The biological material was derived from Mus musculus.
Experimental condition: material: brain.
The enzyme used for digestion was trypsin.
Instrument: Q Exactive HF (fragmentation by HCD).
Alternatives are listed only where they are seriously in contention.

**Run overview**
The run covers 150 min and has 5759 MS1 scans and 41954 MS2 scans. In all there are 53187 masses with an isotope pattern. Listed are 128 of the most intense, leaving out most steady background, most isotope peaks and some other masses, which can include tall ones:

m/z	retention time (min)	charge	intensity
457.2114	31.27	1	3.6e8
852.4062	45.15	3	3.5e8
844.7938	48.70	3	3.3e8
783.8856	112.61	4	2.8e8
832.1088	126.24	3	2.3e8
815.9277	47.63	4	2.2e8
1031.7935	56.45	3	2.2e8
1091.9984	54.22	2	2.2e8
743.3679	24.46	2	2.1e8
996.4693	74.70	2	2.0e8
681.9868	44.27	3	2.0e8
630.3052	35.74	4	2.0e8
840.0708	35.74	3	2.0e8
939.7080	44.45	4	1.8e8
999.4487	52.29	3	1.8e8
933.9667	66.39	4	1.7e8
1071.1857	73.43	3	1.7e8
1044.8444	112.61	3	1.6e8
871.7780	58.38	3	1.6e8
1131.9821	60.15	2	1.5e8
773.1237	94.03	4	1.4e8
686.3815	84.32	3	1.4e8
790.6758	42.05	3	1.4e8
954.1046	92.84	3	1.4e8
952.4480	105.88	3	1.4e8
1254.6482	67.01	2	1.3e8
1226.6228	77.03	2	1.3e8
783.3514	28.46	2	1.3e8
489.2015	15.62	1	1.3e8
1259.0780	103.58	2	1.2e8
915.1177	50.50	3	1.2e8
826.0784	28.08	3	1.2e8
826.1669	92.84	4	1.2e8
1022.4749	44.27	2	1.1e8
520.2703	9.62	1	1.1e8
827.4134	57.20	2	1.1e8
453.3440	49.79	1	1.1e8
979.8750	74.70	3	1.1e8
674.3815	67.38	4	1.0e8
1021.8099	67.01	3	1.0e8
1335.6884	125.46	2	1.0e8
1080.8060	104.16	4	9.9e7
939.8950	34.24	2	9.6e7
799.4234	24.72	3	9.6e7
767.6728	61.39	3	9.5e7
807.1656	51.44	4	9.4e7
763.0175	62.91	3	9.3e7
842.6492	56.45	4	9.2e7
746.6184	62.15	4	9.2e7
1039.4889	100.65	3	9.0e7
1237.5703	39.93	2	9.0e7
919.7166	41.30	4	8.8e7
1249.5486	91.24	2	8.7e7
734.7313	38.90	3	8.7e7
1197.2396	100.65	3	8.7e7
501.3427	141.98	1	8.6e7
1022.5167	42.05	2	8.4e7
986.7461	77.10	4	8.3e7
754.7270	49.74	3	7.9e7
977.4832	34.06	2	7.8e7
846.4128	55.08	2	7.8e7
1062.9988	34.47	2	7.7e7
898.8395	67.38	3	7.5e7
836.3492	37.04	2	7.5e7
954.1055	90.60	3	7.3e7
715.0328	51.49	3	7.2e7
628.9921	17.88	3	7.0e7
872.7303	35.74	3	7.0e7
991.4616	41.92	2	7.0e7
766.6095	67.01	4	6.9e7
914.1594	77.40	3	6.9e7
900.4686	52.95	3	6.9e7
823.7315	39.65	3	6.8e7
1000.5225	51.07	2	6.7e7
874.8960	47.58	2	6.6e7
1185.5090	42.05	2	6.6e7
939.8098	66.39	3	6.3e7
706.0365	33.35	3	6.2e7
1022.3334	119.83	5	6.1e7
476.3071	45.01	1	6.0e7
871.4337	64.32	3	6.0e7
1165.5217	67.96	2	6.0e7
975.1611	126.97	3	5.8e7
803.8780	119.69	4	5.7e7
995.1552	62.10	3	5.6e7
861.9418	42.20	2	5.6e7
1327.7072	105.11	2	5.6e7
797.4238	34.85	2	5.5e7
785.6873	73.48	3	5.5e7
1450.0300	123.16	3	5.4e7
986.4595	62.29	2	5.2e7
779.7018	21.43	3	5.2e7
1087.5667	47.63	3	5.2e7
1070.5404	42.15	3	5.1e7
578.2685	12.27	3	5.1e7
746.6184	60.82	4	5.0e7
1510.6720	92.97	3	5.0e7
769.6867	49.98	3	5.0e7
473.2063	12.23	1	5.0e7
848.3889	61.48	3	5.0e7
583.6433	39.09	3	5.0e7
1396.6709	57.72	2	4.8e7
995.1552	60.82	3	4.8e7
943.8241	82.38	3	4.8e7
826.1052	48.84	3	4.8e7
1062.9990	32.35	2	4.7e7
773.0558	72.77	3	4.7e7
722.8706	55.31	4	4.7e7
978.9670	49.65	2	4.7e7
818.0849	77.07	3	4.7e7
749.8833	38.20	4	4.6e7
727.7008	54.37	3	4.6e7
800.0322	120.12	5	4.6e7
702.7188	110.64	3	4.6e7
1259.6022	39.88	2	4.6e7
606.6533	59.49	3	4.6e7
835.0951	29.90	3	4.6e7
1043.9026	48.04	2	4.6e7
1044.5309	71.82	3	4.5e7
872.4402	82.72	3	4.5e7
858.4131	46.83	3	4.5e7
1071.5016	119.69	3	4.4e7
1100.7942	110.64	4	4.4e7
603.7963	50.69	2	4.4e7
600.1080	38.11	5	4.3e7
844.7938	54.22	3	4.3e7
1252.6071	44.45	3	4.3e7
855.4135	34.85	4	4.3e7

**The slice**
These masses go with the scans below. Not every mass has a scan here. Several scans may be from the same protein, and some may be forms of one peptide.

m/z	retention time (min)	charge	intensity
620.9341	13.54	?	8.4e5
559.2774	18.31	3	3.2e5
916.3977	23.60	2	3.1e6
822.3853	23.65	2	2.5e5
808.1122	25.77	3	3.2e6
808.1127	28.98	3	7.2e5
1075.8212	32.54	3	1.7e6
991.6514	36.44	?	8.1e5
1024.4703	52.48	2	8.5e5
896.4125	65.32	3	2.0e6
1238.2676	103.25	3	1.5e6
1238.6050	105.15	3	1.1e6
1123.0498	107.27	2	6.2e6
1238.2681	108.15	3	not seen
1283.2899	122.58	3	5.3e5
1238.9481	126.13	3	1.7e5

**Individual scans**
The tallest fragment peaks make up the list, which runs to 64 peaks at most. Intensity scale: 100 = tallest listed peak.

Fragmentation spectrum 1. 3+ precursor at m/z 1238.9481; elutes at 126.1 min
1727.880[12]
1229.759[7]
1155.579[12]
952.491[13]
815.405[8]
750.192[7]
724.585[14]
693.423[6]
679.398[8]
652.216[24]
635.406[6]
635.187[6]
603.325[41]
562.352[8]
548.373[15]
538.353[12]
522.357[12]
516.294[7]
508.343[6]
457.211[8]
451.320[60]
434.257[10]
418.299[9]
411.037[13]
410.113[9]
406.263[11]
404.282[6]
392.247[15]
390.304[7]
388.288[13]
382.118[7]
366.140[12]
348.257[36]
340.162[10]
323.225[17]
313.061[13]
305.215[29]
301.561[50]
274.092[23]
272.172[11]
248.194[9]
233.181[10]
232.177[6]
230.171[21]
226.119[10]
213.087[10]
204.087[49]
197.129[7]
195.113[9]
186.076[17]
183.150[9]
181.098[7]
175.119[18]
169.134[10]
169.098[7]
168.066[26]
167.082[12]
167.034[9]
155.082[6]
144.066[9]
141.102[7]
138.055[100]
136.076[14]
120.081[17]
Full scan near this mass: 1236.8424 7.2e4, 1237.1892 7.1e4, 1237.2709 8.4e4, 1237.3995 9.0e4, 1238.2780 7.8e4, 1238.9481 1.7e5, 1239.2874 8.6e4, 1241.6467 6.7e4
Interpreted peaks:
y1: 451.320
y2: 508.343
y5: 693.423
b1: 392.247
b4: 679.398
b7: 952.491
Imm-Y: 136.076
cleaved tag: 305.215
Peptide candidates: {"[TMTpro]-STSVSGEIY[Phospho]TLEHNDGSQSDTAVGTVGAGGK[TMTpro] selected as M+2": "30%", "[TMTpro]-STSVSGEIYTLEHNDGSQSDTAVGT[Phospho]VGAGGK[TMTpro] selected as M+2": "10%", "[TMTpro]-STSVSGEIYT[Phospho]LEHNDGSQSDTAVGTVGAGGK[TMTpro] selected as M+2": "5%", "another sequence or form": "55%"}
The fragments leave the site open.
From: Regulating synaptic membrane exocytosis protein 1 (Rims1, Q99NE5), if the peptide is right

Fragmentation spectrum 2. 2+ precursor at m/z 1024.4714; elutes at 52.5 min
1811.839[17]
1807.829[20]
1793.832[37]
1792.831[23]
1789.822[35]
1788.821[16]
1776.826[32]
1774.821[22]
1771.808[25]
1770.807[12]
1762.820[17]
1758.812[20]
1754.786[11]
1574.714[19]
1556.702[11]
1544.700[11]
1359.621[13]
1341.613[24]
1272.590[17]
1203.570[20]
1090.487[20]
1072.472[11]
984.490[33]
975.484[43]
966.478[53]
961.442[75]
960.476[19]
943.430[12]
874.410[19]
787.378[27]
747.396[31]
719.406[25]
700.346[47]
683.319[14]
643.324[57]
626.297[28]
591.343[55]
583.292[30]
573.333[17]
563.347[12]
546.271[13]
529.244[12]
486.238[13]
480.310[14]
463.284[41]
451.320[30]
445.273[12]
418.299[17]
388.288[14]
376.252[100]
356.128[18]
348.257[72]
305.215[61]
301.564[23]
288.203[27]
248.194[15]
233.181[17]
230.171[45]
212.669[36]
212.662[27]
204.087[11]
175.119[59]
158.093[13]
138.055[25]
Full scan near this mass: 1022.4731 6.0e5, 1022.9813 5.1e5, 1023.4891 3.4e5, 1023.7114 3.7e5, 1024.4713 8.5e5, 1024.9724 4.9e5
Interpreted peaks:
y1: 175.119
y2: 288.203
b1: 376.252
b2: 463.284
b3: 591.343
y1-NH3: 158.093
y9-NH3: 943.430
y10-NH3: 1072.472
y12-NH3: 1272.590
b2-H2O: 445.273
b3-H2O: 573.333
b5-H3PO4: 747.396
a1: 348.257
a3: 563.347
cleaved tag: 305.215
Peptide candidates: {"[TMTpro]-ASQS[Phospho]SLESSSGPPC[Carbamidomethyl]IR selected as M+1": "35%", "[TMTpro]-ASQSS[Phospho]LESSSGPPC[Carbamidomethyl]IR selected as M+1": "15%", "another sequence or form": "50%"}
The fragments leave the site open.
From: Regulating synaptic membrane exocytosis protein 1 (Rims1, Q99NE5), if the peptide is right

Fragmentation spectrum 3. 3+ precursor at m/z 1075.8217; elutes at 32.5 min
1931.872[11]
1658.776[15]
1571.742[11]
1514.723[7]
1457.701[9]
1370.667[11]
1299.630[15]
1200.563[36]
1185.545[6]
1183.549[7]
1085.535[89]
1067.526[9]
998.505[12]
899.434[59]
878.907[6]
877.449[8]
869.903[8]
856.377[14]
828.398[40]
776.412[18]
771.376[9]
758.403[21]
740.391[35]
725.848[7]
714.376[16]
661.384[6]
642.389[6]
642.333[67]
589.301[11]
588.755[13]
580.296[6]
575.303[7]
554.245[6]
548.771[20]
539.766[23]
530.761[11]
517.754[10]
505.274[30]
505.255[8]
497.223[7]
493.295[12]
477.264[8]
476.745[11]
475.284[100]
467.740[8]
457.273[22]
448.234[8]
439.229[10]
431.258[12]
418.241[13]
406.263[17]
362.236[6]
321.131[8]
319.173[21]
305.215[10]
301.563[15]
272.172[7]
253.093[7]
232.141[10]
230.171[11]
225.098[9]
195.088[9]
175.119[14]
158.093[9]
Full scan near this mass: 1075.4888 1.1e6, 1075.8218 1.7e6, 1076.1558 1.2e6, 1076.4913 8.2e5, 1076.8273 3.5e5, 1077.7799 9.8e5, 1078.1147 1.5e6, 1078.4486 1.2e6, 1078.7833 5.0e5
Interpreted peaks:
y1: 175.119
y2: 232.141
y3: 319.173
y4: 418.241
y5: 505.274
y6: 642.333
y7: 771.376
y8: 828.398
y9: 899.434
y10: 998.505
y11: 1085.535
y12: 1200.563
y13: 1299.630
y14: 1370.667
y15: 1457.701
y16: 1514.723
y17: 1571.742
y18: 1658.776
y21: 1931.872
b1: 406.263
b5: 856.377
b6(2+): 497.223
b8(2+): 554.245
y1-NH3: 158.093
y11-H2O: 1067.526
b2-H3PO4: 475.284
b5-H3PO4: 758.403
b6-H3PO4(2+): 448.234
b7-H3PO4(2+): 476.745
b8-H3PO4(2+): 505.255
b9-H3PO4(2+): 548.771
b9-H2O(2+): 588.755
b17-H3PO4(2+): 878.907
internal HG: 195.088
internal HS: 225.098
internal DH: 253.093
cleaved tag: 305.215
Peptide candidates: {"[TMTpro]-TS[Phospho]PADHGGSVGSESGGSAVDSVAGEHSVSGR selected as M+1": "95%"}
From: E3 ubiquitin-protein ligase UBR4 (Ubr4, A2AN08)

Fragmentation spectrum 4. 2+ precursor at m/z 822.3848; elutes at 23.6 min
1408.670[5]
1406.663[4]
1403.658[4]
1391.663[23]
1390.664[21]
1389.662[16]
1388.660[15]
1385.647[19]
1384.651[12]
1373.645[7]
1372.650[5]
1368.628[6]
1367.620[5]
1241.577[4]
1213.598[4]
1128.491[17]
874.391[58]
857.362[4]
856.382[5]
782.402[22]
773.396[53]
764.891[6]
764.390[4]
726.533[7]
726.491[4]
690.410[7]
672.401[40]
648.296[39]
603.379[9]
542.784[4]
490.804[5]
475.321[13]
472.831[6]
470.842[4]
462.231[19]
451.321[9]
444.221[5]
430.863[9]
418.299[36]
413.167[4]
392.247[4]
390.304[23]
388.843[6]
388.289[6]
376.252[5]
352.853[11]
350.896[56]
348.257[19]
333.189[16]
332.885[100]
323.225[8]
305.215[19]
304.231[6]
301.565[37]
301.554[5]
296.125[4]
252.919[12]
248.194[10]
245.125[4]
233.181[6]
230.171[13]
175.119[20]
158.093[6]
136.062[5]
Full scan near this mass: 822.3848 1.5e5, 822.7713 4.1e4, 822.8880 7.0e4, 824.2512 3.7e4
Interpreted peaks:
y1: 175.119
y3: 333.189
y4: 462.231
y6: 648.296
y8: 874.391
b1: 418.299
b2: 475.321
b3: 603.379
y1-NH3: 158.093
y2-NH3: 245.125
y4-H2O: 444.221
y8-H2O: 856.382
y8-NH3: 857.362
y11-H3PO4: 1128.491
b4-H3PO4: 672.401
b9-H3PO4: 1213.598
a1: 390.304
p-H3PO4(2+): 773.396
internal PEGE: 413.167
cleaved tag: 305.215
Peptide candidates: {"[TMTpro]-LGQS[Phospho]PEGEEASR": "99%"}
From: Calcium/calmodulin-dependent protein kinase type 1B (Pnck, Q9QYK9)

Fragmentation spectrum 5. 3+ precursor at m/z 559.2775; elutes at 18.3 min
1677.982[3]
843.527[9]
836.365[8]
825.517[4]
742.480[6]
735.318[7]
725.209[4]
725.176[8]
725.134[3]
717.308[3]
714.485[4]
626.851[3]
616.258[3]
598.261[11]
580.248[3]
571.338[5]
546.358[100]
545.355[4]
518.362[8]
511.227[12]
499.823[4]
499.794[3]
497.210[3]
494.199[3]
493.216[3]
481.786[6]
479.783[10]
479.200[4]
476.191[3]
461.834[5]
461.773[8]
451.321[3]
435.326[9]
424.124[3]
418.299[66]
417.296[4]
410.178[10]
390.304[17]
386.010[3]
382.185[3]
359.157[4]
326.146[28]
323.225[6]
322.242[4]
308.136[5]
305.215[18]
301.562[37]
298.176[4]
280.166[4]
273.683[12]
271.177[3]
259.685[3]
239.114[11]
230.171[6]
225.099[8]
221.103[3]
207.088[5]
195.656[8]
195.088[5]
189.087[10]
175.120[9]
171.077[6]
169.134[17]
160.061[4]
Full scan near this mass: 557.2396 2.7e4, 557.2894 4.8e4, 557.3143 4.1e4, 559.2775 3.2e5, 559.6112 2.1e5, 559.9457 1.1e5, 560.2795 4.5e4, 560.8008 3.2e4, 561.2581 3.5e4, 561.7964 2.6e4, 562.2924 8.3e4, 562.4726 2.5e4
Interpreted peaks:
y3: 424.124
b1: 418.299
b2: 546.358
b4: 742.480
b5: 843.527
b9(2+): 626.851
y2-H3PO4: 189.087
y3-H3PO4: 326.146
y5-H3PO4: 511.227
y6-H3PO4: 598.261
y7-H3PO4: 735.318
y8-H3PO4: 836.365
b5-H2O: 825.517
b6-H2O(2+): 481.786
a1: 390.304
a2: 518.362
a4: 714.485
internal HS-H2O: 207.088
internal TH-H2O: 221.103
internal HS: 225.099
internal TH: 239.114
internal PVT-H2O: 280.166
internal PVT: 298.176
internal HSGQ: 410.178
cleaved tag: 305.215
Peptide candidates: {"[TMTpro]-IQPVTHSGQHS[Phospho]T": "65%", "[TMTpro]-IQPVTHSGQHST[Phospho]": "35%"}
The fragments leave the site open.
From: D(1A) dopamine receptor (Drd1, Q61616)

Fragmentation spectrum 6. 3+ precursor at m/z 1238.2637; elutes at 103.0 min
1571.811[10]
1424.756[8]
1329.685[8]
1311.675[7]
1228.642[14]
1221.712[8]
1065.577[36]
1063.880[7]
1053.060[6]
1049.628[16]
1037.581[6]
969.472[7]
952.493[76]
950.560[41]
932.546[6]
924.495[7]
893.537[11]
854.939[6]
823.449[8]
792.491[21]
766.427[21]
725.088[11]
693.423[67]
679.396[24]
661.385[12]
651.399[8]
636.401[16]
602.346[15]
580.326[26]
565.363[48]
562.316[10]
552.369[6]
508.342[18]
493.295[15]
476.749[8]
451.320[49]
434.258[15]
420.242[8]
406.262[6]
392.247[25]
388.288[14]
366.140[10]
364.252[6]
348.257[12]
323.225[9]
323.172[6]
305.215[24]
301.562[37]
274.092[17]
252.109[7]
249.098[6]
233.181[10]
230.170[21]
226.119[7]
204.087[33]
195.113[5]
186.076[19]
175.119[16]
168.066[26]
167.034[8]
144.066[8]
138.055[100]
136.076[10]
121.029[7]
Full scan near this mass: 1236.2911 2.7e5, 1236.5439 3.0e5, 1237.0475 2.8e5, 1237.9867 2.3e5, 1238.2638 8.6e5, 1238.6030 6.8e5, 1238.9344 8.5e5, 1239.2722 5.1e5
Interpreted peaks:
y1: 451.320
y2: 508.342
y3: 565.363
y4: 636.401
y5: 693.423
y6: 792.491
y7: 893.537
y8: 950.560
y9: 1049.628
y11: 1221.712
b1: 392.247
b2: 493.295
b3: 580.326
b4: 679.396
b5: 766.427
b6: 823.449
b7: 952.493
b8: 1065.577
b9: 1228.642
b10: 1329.685
b12: 1571.811
b13(2+): 854.939
b15(2+): 969.472
y8-H2O: 932.546
b3-H2O: 562.316
b4-H2O: 661.385
b10-H2O: 1311.675
b11-H2O: 1424.756
a1: 364.252
a4: 651.399
a7: 924.495
a8: 1037.581
internal HN: 252.109
Imm-Y: 136.076
cleaved tag: 305.215
Peptide candidates: {"[TMTpro]-STSVSGEIYTLEHNDGS[Phospho]QSDTAVGTVGAGGK[TMTpro]": "50%", "[TMTpro]-STSVSGEIYTLEHNDGSQS[Phospho]DTAVGTVGAGGK[TMTpro]": "45%"}
The fragments leave the site open.
From: Regulating synaptic membrane exocytosis protein 1 (Rims1, Q99NE5)

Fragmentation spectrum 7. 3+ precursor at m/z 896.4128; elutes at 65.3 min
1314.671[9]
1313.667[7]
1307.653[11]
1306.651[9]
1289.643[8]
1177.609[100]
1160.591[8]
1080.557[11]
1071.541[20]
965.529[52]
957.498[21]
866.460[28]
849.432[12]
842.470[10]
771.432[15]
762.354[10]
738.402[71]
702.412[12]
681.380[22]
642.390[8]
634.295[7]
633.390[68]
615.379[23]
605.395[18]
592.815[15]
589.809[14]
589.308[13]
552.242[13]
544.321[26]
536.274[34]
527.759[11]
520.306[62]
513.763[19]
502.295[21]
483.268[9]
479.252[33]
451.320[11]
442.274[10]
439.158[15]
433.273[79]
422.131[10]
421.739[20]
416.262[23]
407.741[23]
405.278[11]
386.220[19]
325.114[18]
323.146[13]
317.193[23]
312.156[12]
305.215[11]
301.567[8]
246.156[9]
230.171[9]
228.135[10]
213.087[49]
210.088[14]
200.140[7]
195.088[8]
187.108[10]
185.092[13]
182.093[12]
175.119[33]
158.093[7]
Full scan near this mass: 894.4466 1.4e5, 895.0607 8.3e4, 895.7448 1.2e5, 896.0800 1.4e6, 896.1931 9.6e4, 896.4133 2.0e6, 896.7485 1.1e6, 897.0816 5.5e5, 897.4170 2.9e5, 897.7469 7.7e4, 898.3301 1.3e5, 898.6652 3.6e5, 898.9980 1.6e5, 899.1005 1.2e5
Interpreted peaks:
y1: 175.119
y2: 246.156
y3: 317.193
y4: 416.262
y5: 544.321
y6: 681.380
y7: 738.402
y8: 866.460
y9: 965.529
y9(2+): 483.268
y10: 1080.557
y11: 1177.609
y11(2+): 589.308
y12: 1306.651
b1: 433.273
b2: 520.306
b3: 633.390
y1-NH3: 158.093
y8-NH3: 849.432
y11-NH3: 1160.591
b2-H2O: 502.295
b3-H2O: 615.379
b4-H3PO4: 702.412
a1: 405.278
a3: 605.395
internal PD-CO: 185.092
internal GH: 195.088
internal NL-CO: 200.140
internal PD: 213.087
internal NL: 228.135
internal PDV: 312.156
internal QGH: 323.146
internal PDVQGH: 634.295
cleaved tag: 305.215
y11(2+) isotope: 589.809
y12 isotope: 1307.653
Peptide candidates: {"[TMTpro]-QSLS[Phospho]S[Phospho]ADNLEPDVQGHQVAAR selected as M+1": "95%"}
From: Brefeldin A-inhibited guanine nucleotide-exchange protein 2 (Arfgef2, A2A5R2)

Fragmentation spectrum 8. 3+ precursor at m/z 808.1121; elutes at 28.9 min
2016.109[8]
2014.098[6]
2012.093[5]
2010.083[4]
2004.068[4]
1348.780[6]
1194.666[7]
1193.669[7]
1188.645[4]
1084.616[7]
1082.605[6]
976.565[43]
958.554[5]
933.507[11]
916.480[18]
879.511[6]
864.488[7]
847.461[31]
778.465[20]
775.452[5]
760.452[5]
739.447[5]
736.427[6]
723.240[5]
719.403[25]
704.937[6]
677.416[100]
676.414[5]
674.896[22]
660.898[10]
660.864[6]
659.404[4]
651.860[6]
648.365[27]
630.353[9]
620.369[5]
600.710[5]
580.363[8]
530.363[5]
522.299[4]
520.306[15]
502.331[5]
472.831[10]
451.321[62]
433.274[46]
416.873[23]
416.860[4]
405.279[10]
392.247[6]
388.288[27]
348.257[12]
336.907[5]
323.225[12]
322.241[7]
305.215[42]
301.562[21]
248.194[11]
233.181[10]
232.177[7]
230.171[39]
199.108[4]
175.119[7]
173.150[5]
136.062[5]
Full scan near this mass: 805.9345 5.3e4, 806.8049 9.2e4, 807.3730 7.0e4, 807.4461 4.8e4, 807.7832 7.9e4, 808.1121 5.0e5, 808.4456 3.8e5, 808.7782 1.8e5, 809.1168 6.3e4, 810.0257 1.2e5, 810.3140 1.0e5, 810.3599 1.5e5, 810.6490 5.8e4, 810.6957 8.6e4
Interpreted peaks:
y1: 451.321
y2: 580.363
y3: 677.416
y4: 778.465
y5: 879.511
y6: 976.565
y7(2+): 704.937
b1: 433.274
b2: 520.306
b3: 648.365
b4: 719.403
b5: 847.461
y3-H2O: 659.404
y4-H2O: 760.452
y6-H2O: 958.554
y8-H3PO4(2+): 739.447
b3-H2O: 630.353
b6-H3PO4: 916.480
b7-H3PO4: 1348.780
b7-H3PO4(2+): 674.896
a1: 405.279
a3: 620.369
p-H3PO4(3+): 775.452
internal PT: 199.108
internal K[TMTpro]P: 530.363
cleaved tag: 305.215
Peptide candidates: {"[TMTpro]-QSQAQS[Phospho]K[TMTpro]PTTPEK[TMTpro]": "99%"}
From: Brefeldin A-inhibited guanine nucleotide-exchange protein 2 (Arfgef2, A2A5R2)

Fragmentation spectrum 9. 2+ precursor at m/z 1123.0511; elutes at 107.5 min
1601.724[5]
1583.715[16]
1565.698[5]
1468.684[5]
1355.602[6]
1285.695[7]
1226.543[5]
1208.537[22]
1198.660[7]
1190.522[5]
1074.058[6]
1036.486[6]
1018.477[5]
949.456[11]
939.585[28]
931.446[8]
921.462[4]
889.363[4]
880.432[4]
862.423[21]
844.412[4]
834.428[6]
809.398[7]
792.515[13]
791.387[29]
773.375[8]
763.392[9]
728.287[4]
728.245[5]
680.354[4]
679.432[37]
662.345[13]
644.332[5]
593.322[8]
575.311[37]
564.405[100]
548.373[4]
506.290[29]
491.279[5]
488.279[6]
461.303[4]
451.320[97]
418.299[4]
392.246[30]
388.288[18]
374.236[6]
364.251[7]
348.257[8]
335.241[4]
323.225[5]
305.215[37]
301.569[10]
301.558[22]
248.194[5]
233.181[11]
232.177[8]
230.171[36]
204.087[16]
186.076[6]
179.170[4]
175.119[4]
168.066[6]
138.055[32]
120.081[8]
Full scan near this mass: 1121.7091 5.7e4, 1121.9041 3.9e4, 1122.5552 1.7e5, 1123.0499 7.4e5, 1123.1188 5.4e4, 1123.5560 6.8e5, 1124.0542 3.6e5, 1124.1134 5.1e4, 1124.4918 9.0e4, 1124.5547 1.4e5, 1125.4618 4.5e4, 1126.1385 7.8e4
Interpreted peaks:
y1: 451.320
y2: 564.405
y3: 679.432
y4: 792.515
y5: 939.585
y8: 1198.660
b1: 392.246
b2: 506.290
b3: 593.322
b4: 680.354
b5: 809.398
b6: 880.432
b2-H2O: 488.279
b3-H2O: 575.311
b4-H2O: 662.345
b5-H2O: 791.387
b6-H2O: 862.423
b7-H3PO4: 949.456
b8-H3PO4: 1036.486
b10-H3PO4: 1208.537
b11-H3PO4: 1355.602
b12-H3PO4: 1468.684
b13-H3PO4: 1583.715
a1: 364.251
p-H3PO4(2+): 1074.058
Imm-F: 120.081
cleaved tag: 305.215
Peptide candidates: {"[TMTpro]-SNSSEAS[Phospho]SGDFLDLK[TMTpro]": "60%", "[TMTpro]-SNSS[Phospho]EASSGDFLDLK[TMTpro]": "30%", "[TMTpro]-SNS[Phospho]SEASSGDFLDLK[TMTpro]": "5%"}
The fragments leave the site open.
From: Jupiter microtubule associated homolog 1 (Jpt1, P97825)

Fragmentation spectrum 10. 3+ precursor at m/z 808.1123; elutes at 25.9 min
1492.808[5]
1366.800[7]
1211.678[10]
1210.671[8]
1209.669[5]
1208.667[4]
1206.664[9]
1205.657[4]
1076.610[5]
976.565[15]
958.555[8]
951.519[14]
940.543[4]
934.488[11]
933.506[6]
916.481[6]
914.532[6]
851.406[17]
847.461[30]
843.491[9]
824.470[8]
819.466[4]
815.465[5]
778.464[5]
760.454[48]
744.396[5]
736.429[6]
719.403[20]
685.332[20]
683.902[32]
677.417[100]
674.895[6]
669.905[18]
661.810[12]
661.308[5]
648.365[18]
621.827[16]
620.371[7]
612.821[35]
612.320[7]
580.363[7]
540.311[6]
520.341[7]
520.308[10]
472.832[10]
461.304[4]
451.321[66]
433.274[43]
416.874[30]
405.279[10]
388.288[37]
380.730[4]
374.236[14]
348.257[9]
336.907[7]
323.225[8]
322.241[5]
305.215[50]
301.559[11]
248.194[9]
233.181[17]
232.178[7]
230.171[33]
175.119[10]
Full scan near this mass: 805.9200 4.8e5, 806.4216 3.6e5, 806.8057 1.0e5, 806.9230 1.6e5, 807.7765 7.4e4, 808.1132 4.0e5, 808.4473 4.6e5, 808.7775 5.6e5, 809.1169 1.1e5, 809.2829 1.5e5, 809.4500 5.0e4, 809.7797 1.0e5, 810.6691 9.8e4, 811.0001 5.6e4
The same precursor as scan 8, but 3 min earlier. A modification may sit on another residue here, which would move the fragments between the two sites. Recurring here: that scan's b1, b2, b3, b4, b5, y1, y2 and y3.
Interpreted peaks:
y1: 451.321
y2: 580.363
y3: 677.417
b1: 433.274
b2: 520.308
b3: 648.365
b4: 719.403
b5: 847.461
b6: 934.488
b7: 1366.800
b7(2+): 683.902
y4-H3PO4: 760.454
y4-H3PO4(2+): 380.730
y6-H3PO4: 958.555
b6-H2O: 916.481
b7-H2O(2+): 674.895
b10-H3PO4(2+): 824.470
a1: 405.279
a3: 620.371
a5: 819.466
internal SK[TMTpro]: 520.341
cleaved tag: 305.215
Peptide candidates: {"[TMTpro]-QSQAQSK[TMTpro]PTT[Phospho]PEK[TMTpro]": "65%", "[TMTpro]-QSQAQSK[TMTpro]PT[Phospho]TPEK[TMTpro]": "20%", "[TMTpro]-QSQAQS[Phospho]K[TMTpro]PTTPEK[TMTpro]": "15%"}
The fragments leave the site open.
From: Brefeldin A-inhibited guanine nucleotide-exchange protein 2 (Arfgef2, A2A5R2)

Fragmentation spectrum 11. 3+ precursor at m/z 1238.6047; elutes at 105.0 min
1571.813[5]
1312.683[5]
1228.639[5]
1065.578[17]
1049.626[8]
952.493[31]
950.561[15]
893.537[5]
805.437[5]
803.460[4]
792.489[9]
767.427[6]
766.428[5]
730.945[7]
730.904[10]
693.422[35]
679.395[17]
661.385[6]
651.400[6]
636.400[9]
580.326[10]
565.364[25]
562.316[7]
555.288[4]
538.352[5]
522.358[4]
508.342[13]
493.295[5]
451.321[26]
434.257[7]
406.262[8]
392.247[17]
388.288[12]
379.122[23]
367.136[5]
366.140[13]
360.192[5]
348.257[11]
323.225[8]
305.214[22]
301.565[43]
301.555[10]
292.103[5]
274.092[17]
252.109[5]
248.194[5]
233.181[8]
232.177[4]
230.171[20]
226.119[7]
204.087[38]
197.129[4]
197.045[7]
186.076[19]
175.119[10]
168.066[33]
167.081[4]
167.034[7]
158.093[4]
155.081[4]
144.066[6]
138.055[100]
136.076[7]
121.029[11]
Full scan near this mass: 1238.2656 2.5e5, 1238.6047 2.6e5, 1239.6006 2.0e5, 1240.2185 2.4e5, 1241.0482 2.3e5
Interpreted peaks:
y1: 451.321
y2: 508.342
y3: 565.364
y4: 636.400
y5: 693.422
y6: 792.489
y7: 893.537
y8: 950.561
y9: 1049.626
b1: 392.247
b2: 493.295
b3: 580.326
b4: 679.395
b5: 766.428
b7: 952.493
b8: 1065.578
b9: 1228.639
b12: 1571.813
b3-H2O: 562.316
b4-H2O: 661.385
b6-H2O: 805.437
a4: 651.400
internal HND: 367.136
Imm-Y: 136.076
cleaved tag: 305.214
b5 isotope: 767.427
Peptide candidates: {"[TMTpro]-STSVSGEIYTLEHNDGS[Phospho]QSDTAVGTVGAGGK[TMTpro] selected as M+1": "35%", "[TMTpro]-STSVSGEIYTLEHNDGSQS[Phospho]DTAVGTVGAGGK[TMTpro] selected as M+1": "35%", "[TMTpro]-STSVSGEIYTLEHNDGSQSDT[Phospho]AVGTVGAGGK[TMTpro] selected as M+1": "25%"}
The fragments leave the site open.
From: Regulating synaptic membrane exocytosis protein 1 (Rims1, Q99NE5)

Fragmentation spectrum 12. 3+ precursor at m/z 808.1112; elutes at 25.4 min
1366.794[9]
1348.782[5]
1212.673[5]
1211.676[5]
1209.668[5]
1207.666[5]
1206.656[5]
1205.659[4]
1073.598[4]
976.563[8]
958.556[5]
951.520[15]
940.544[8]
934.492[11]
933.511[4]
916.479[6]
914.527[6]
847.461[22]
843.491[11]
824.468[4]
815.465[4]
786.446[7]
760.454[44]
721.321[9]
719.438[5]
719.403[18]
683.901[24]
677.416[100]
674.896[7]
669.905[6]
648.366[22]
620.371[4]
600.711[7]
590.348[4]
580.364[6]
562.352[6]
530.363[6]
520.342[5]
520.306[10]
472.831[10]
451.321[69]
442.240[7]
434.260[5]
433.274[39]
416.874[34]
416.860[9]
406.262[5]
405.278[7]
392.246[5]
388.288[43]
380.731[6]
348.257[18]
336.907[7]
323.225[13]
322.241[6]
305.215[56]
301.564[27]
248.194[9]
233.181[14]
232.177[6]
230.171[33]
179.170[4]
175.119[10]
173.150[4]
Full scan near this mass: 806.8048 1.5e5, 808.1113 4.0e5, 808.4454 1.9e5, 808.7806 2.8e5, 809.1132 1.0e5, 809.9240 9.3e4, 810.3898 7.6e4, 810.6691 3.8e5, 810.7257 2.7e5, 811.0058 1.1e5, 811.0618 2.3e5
Same precursor as scan 8, but 4 min earlier. A modification may sit on another residue here, which would move the fragments between the two sites. Shared peaks include scan 8's b1, b2, b3, b4, b5, y1, y2 and y3.
Interpreted peaks:
y1: 451.321
y2: 580.364
y3: 677.416
b1: 433.274
b2: 520.306
b3: 648.366
b4: 719.403
b5: 847.461
b6: 934.492
b7: 1366.794
b7(2+): 683.901
y2-H2O: 562.352
y4-H3PO4: 760.454
y4-H3PO4(2+): 380.731
y6-H3PO4: 958.556
b6-H2O: 916.479
b7-H2O: 1348.782
b7-H2O(2+): 674.896
b10-H3PO4(2+): 824.468
a1: 405.278
a3: 620.371
internal SK[TMTpro]: 520.342
internal K[TMTpro]P: 530.363
internal AQSK[TMTpro]: 719.438
cleaved tag: 305.215
Peptide candidates: {"[TMTpro]-QSQAQSK[TMTpro]PTT[Phospho]PEK[TMTpro]": "98%"}
From: Brefeldin A-inhibited guanine nucleotide-exchange protein 2 (Arfgef2, A2A5R2)

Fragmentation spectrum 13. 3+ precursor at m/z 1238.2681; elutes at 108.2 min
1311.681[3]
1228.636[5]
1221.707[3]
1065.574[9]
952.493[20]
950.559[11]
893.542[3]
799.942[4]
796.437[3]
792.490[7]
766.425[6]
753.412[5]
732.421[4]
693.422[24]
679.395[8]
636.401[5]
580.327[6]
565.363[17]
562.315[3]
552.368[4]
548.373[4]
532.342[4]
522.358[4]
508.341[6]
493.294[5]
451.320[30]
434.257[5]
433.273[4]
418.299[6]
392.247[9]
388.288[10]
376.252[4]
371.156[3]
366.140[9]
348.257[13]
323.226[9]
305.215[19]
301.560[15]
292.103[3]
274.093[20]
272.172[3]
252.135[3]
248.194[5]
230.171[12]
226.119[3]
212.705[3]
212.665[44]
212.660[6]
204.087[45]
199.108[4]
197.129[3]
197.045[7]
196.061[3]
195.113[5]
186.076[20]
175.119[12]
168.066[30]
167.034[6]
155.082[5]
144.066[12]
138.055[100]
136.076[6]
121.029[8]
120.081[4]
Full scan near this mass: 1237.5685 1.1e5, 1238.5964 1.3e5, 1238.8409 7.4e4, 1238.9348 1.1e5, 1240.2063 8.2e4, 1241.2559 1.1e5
Interpreted peaks:
y1: 451.320
y2: 508.341
y3: 565.363
y4: 636.401
y5: 693.422
y6: 792.490
y7: 893.542
y8: 950.559
y11: 1221.707
b1: 392.247
b2: 493.294
b3: 580.327
b4: 679.395
b5: 766.425
b7: 952.493
b8: 1065.574
b9: 1228.636
b3-H2O: 562.315
b10-H2O: 1311.681
Imm-Y: 136.076
cleaved tag: 305.215
Peptide candidates: {"[TMTpro]-STSVSGEIYTLEHNDGS[Phospho]QSDTAVGTVGAGGK[TMTpro]": "35%", "[TMTpro]-STSVSGEIYTLEHNDGSQS[Phospho]DTAVGTVGAGGK[TMTpro]": "35%", "[TMTpro]-STSVSGEIYT[Phospho]LEHNDGSQSDTAVGTVGAGGK[TMTpro]": "15%", "[TMTpro]-STSVSGEIYTLEHNDGSQSDT[Phospho]AVGTVGAGGK[TMTpro]": "5%"}
The fragments leave the site open.
From: Regulating synaptic membrane exocytosis protein 1 (Rims1, Q99NE5)

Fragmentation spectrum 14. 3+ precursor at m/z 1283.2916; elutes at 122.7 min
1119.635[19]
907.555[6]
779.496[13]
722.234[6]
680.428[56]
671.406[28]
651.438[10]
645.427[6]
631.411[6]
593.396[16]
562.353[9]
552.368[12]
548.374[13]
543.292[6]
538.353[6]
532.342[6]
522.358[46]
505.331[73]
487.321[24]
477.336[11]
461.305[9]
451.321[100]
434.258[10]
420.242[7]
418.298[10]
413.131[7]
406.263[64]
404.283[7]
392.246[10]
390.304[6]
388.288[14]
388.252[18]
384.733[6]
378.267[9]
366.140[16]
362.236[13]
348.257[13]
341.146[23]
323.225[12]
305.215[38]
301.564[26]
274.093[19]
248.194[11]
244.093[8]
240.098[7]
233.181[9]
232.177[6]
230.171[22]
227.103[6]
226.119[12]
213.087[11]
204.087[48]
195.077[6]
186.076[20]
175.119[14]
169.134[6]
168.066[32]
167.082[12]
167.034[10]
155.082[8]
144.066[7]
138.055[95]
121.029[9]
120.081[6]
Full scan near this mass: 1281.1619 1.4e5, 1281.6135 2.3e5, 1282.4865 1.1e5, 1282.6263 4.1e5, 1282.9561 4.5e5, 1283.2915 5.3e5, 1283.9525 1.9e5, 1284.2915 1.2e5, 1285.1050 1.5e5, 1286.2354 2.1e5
Interpreted peaks:
y1: 451.321
y2: 522.358
y3: 593.396
y4: 680.428
y5: 779.496
y6: 907.555
y8: 1119.635
b1: 406.263
b2: 505.331
b2-H2O: 487.321
b4-H3PO4: 671.406
a1: 378.267
a2: 477.336
internal PDQ: 341.146
cleaved tag: 305.215
Peptide candidates: {"[TMTpro]-TVPS[Phospho]PPIS[Phospho]PQALVEGENDEQSSPDQVSAAK[TMTpro] selected as M+2": "65%", "[TMTpro]-TVPS[Phospho]PPISPQALVEGENDEQSS[Phospho]PDQVSAAK[TMTpro] selected as M+2": "10%", "another sequence or form": "25%"}
The fragments leave the site open.
From: E3 ubiquitin-protein ligase UBR4 (Ubr4, A2AN08), if the peptide is right

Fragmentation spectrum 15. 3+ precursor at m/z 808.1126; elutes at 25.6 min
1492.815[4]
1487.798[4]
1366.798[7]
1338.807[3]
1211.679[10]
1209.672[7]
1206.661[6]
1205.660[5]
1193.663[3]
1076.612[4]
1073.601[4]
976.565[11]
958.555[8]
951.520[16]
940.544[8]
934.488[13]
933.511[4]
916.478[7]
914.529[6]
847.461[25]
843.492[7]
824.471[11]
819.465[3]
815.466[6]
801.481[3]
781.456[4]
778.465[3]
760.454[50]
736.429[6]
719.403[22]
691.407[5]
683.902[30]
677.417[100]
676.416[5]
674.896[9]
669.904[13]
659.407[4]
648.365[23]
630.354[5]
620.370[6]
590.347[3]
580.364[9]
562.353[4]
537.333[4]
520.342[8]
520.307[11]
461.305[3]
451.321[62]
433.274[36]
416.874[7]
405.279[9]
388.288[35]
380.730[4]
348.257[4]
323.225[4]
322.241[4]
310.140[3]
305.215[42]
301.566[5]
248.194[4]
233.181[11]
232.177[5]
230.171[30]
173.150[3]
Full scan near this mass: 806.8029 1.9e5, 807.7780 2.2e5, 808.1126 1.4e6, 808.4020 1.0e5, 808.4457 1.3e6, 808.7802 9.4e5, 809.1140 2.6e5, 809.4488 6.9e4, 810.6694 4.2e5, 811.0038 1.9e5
The same precursor as scan 8, but 3 min earlier. A modification may sit on another residue here, which would move the fragments between the two sites. Shared peaks include that scan's b1, b2, b3, b4, b5, y1, y2 and y3.
Interpreted peaks:
y1: 451.321
y2: 580.364
y3: 677.417
b1: 433.274
b2: 520.307
b3: 648.365
b4: 719.403
b5: 847.461
b6: 934.488
b7: 1366.798
b7(2+): 683.902
y2-H2O: 562.353
y3-H2O: 659.407
y4-H3PO4: 760.454
y4-H3PO4(2+): 380.730
y6-H3PO4: 958.555
b3-H2O: 630.354
b6-H2O: 916.478
b7-H2O(2+): 674.896
b10-H3PO4(2+): 824.471
a1: 405.279
a3: 620.370
a4: 691.407
a5: 819.465
a7: 1338.807
internal SK[TMTpro]: 520.342
cleaved tag: 305.215
Peptide candidates: {"[TMTpro]-QSQAQSK[TMTpro]PTT[Phospho]PEK[TMTpro]": "85%", "[TMTpro]-QSQAQSK[TMTpro]PT[Phospho]TPEK[TMTpro]": "10%"}
The fragments leave the site open.
From: Brefeldin A-inhibited guanine nucleotide-exchange protein 2 (Arfgef2, A2A5R2)

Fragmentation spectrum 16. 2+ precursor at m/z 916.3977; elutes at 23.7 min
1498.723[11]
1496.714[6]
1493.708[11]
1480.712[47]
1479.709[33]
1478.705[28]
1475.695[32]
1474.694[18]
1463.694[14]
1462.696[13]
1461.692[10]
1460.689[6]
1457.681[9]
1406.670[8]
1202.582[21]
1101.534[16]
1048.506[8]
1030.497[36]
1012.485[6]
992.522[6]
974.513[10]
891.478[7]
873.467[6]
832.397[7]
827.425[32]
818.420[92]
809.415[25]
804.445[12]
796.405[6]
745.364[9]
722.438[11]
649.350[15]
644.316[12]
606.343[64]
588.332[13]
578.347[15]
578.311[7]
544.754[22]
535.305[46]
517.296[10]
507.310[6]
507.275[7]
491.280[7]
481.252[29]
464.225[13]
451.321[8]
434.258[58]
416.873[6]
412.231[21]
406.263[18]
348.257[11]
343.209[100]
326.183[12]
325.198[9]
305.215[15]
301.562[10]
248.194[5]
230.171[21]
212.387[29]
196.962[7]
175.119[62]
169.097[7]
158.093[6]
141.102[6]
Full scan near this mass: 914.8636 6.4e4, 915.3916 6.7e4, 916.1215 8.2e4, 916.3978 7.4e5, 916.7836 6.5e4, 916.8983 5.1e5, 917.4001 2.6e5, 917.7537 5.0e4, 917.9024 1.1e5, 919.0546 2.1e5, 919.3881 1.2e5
Interpreted peaks:
y1: 175.119
y3: 343.209
b1: 434.258
b2: 535.305
b3: 606.343
b5: 804.445
b6: 891.478
b7: 992.522
y1-NH3: 158.093
y3-H2O: 325.198
y3-NH3: 326.183
y4-H3PO4: 412.231
b2-H2O: 517.296
b3-H2O: 588.332
b6-H2O: 873.467
b7-H2O: 974.513
a1: 406.263
a2: 507.310
a3: 578.347
cleaved tag: 305.215
Peptide candidates: {"[TMTpro]-ETAPTSTYS[Phospho]S[Phospho]PAR": "65%", "[TMTpro]-ETAPTSTY[Phospho]SS[Phospho]PAR": "30%"}
The fragments leave the site open.
From: Heat shock 70 kDa protein 12A (Hspa12a, Q8K0U4)

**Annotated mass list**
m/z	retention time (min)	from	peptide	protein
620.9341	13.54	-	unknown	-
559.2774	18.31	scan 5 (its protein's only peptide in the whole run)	[TMTpro]-IQPVTHSGQHS[Phospho]T (site uncertain)	Drd1 (rests on one peptide)
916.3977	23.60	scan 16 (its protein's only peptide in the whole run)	[TMTpro]-ETAPTSTYS[Phospho]S[Phospho]PAR (site uncertain)	Hspa12a (rests on one peptide)
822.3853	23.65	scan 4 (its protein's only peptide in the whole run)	[TMTpro]-LGQS[Phospho]PEGEEASR	Pnck (rests on one peptide)
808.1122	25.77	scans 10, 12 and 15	[TMTpro]-QSQAQSK[TMTpro]PTT[Phospho]PEK[TMTpro]	Arfgef2
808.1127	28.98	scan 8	[TMTpro]-QSQAQS[Phospho]K[TMTpro]PTTPEK[TMTpro]	Arfgef2
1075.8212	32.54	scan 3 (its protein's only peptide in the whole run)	[TMTpro]-TS[Phospho]PADHGGSVGSESGGSAVDSVAGEHSVSGR selected as M+1	Ubr4 (rests on one peptide)
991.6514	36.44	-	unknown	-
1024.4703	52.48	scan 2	[TMTpro]-ASQS[Phospho]SLESSSGPPC[Carbamidomethyl]IR selected as M+1 (only a guess)	Rims1, if the peptide is right
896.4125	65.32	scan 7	[TMTpro]-QSLS[Phospho]S[Phospho]ADNLEPDVQGHQVAAR selected as M+1	Arfgef2
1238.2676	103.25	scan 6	[TMTpro]-STSVSGEIYTLEHNDGS[Phospho]QSDTAVGTVGAGGK[TMTpro] (site uncertain)	Rims1
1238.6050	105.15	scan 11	[TMTpro]-STSVSGEIYTLEHNDGS[Phospho]QSDTAVGTVGAGGK[TMTpro] selected as M+1 (site uncertain)	Rims1
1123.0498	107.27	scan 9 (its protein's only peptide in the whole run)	[TMTpro]-SNSSEAS[Phospho]SGDFLDLK[TMTpro] (site uncertain)	Jpt1 (rests on one peptide)
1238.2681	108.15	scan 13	[TMTpro]-STSVSGEIYTLEHNDGS[Phospho]QSDTAVGTVGAGGK[TMTpro] (site uncertain)	Rims1
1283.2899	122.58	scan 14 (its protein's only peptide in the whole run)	[TMTpro]-TVPS[Phospho]PPIS[Phospho]PQALVEGENDEQSSPDQVSAAK[TMTpro] selected as M+2 (uncertain)	Ubr4, if the peptide is right (rests on one peptide)
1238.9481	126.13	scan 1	[TMTpro]-STSVSGEIY[Phospho]TLEHNDGSQSDTAVGTVGAGGK[TMTpro] selected as M+2 (only a guess)	Rims1, if the peptide is right

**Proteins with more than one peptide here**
- Scans 7, 8, 10, 12 and 15: 2 peptides of Brefeldin A-inhibited guanine nucleotide-exchange protein 2 (Arfgef2, A2A5R2). These scans cover residues 235-247 and 352-372 of its 1792 residues.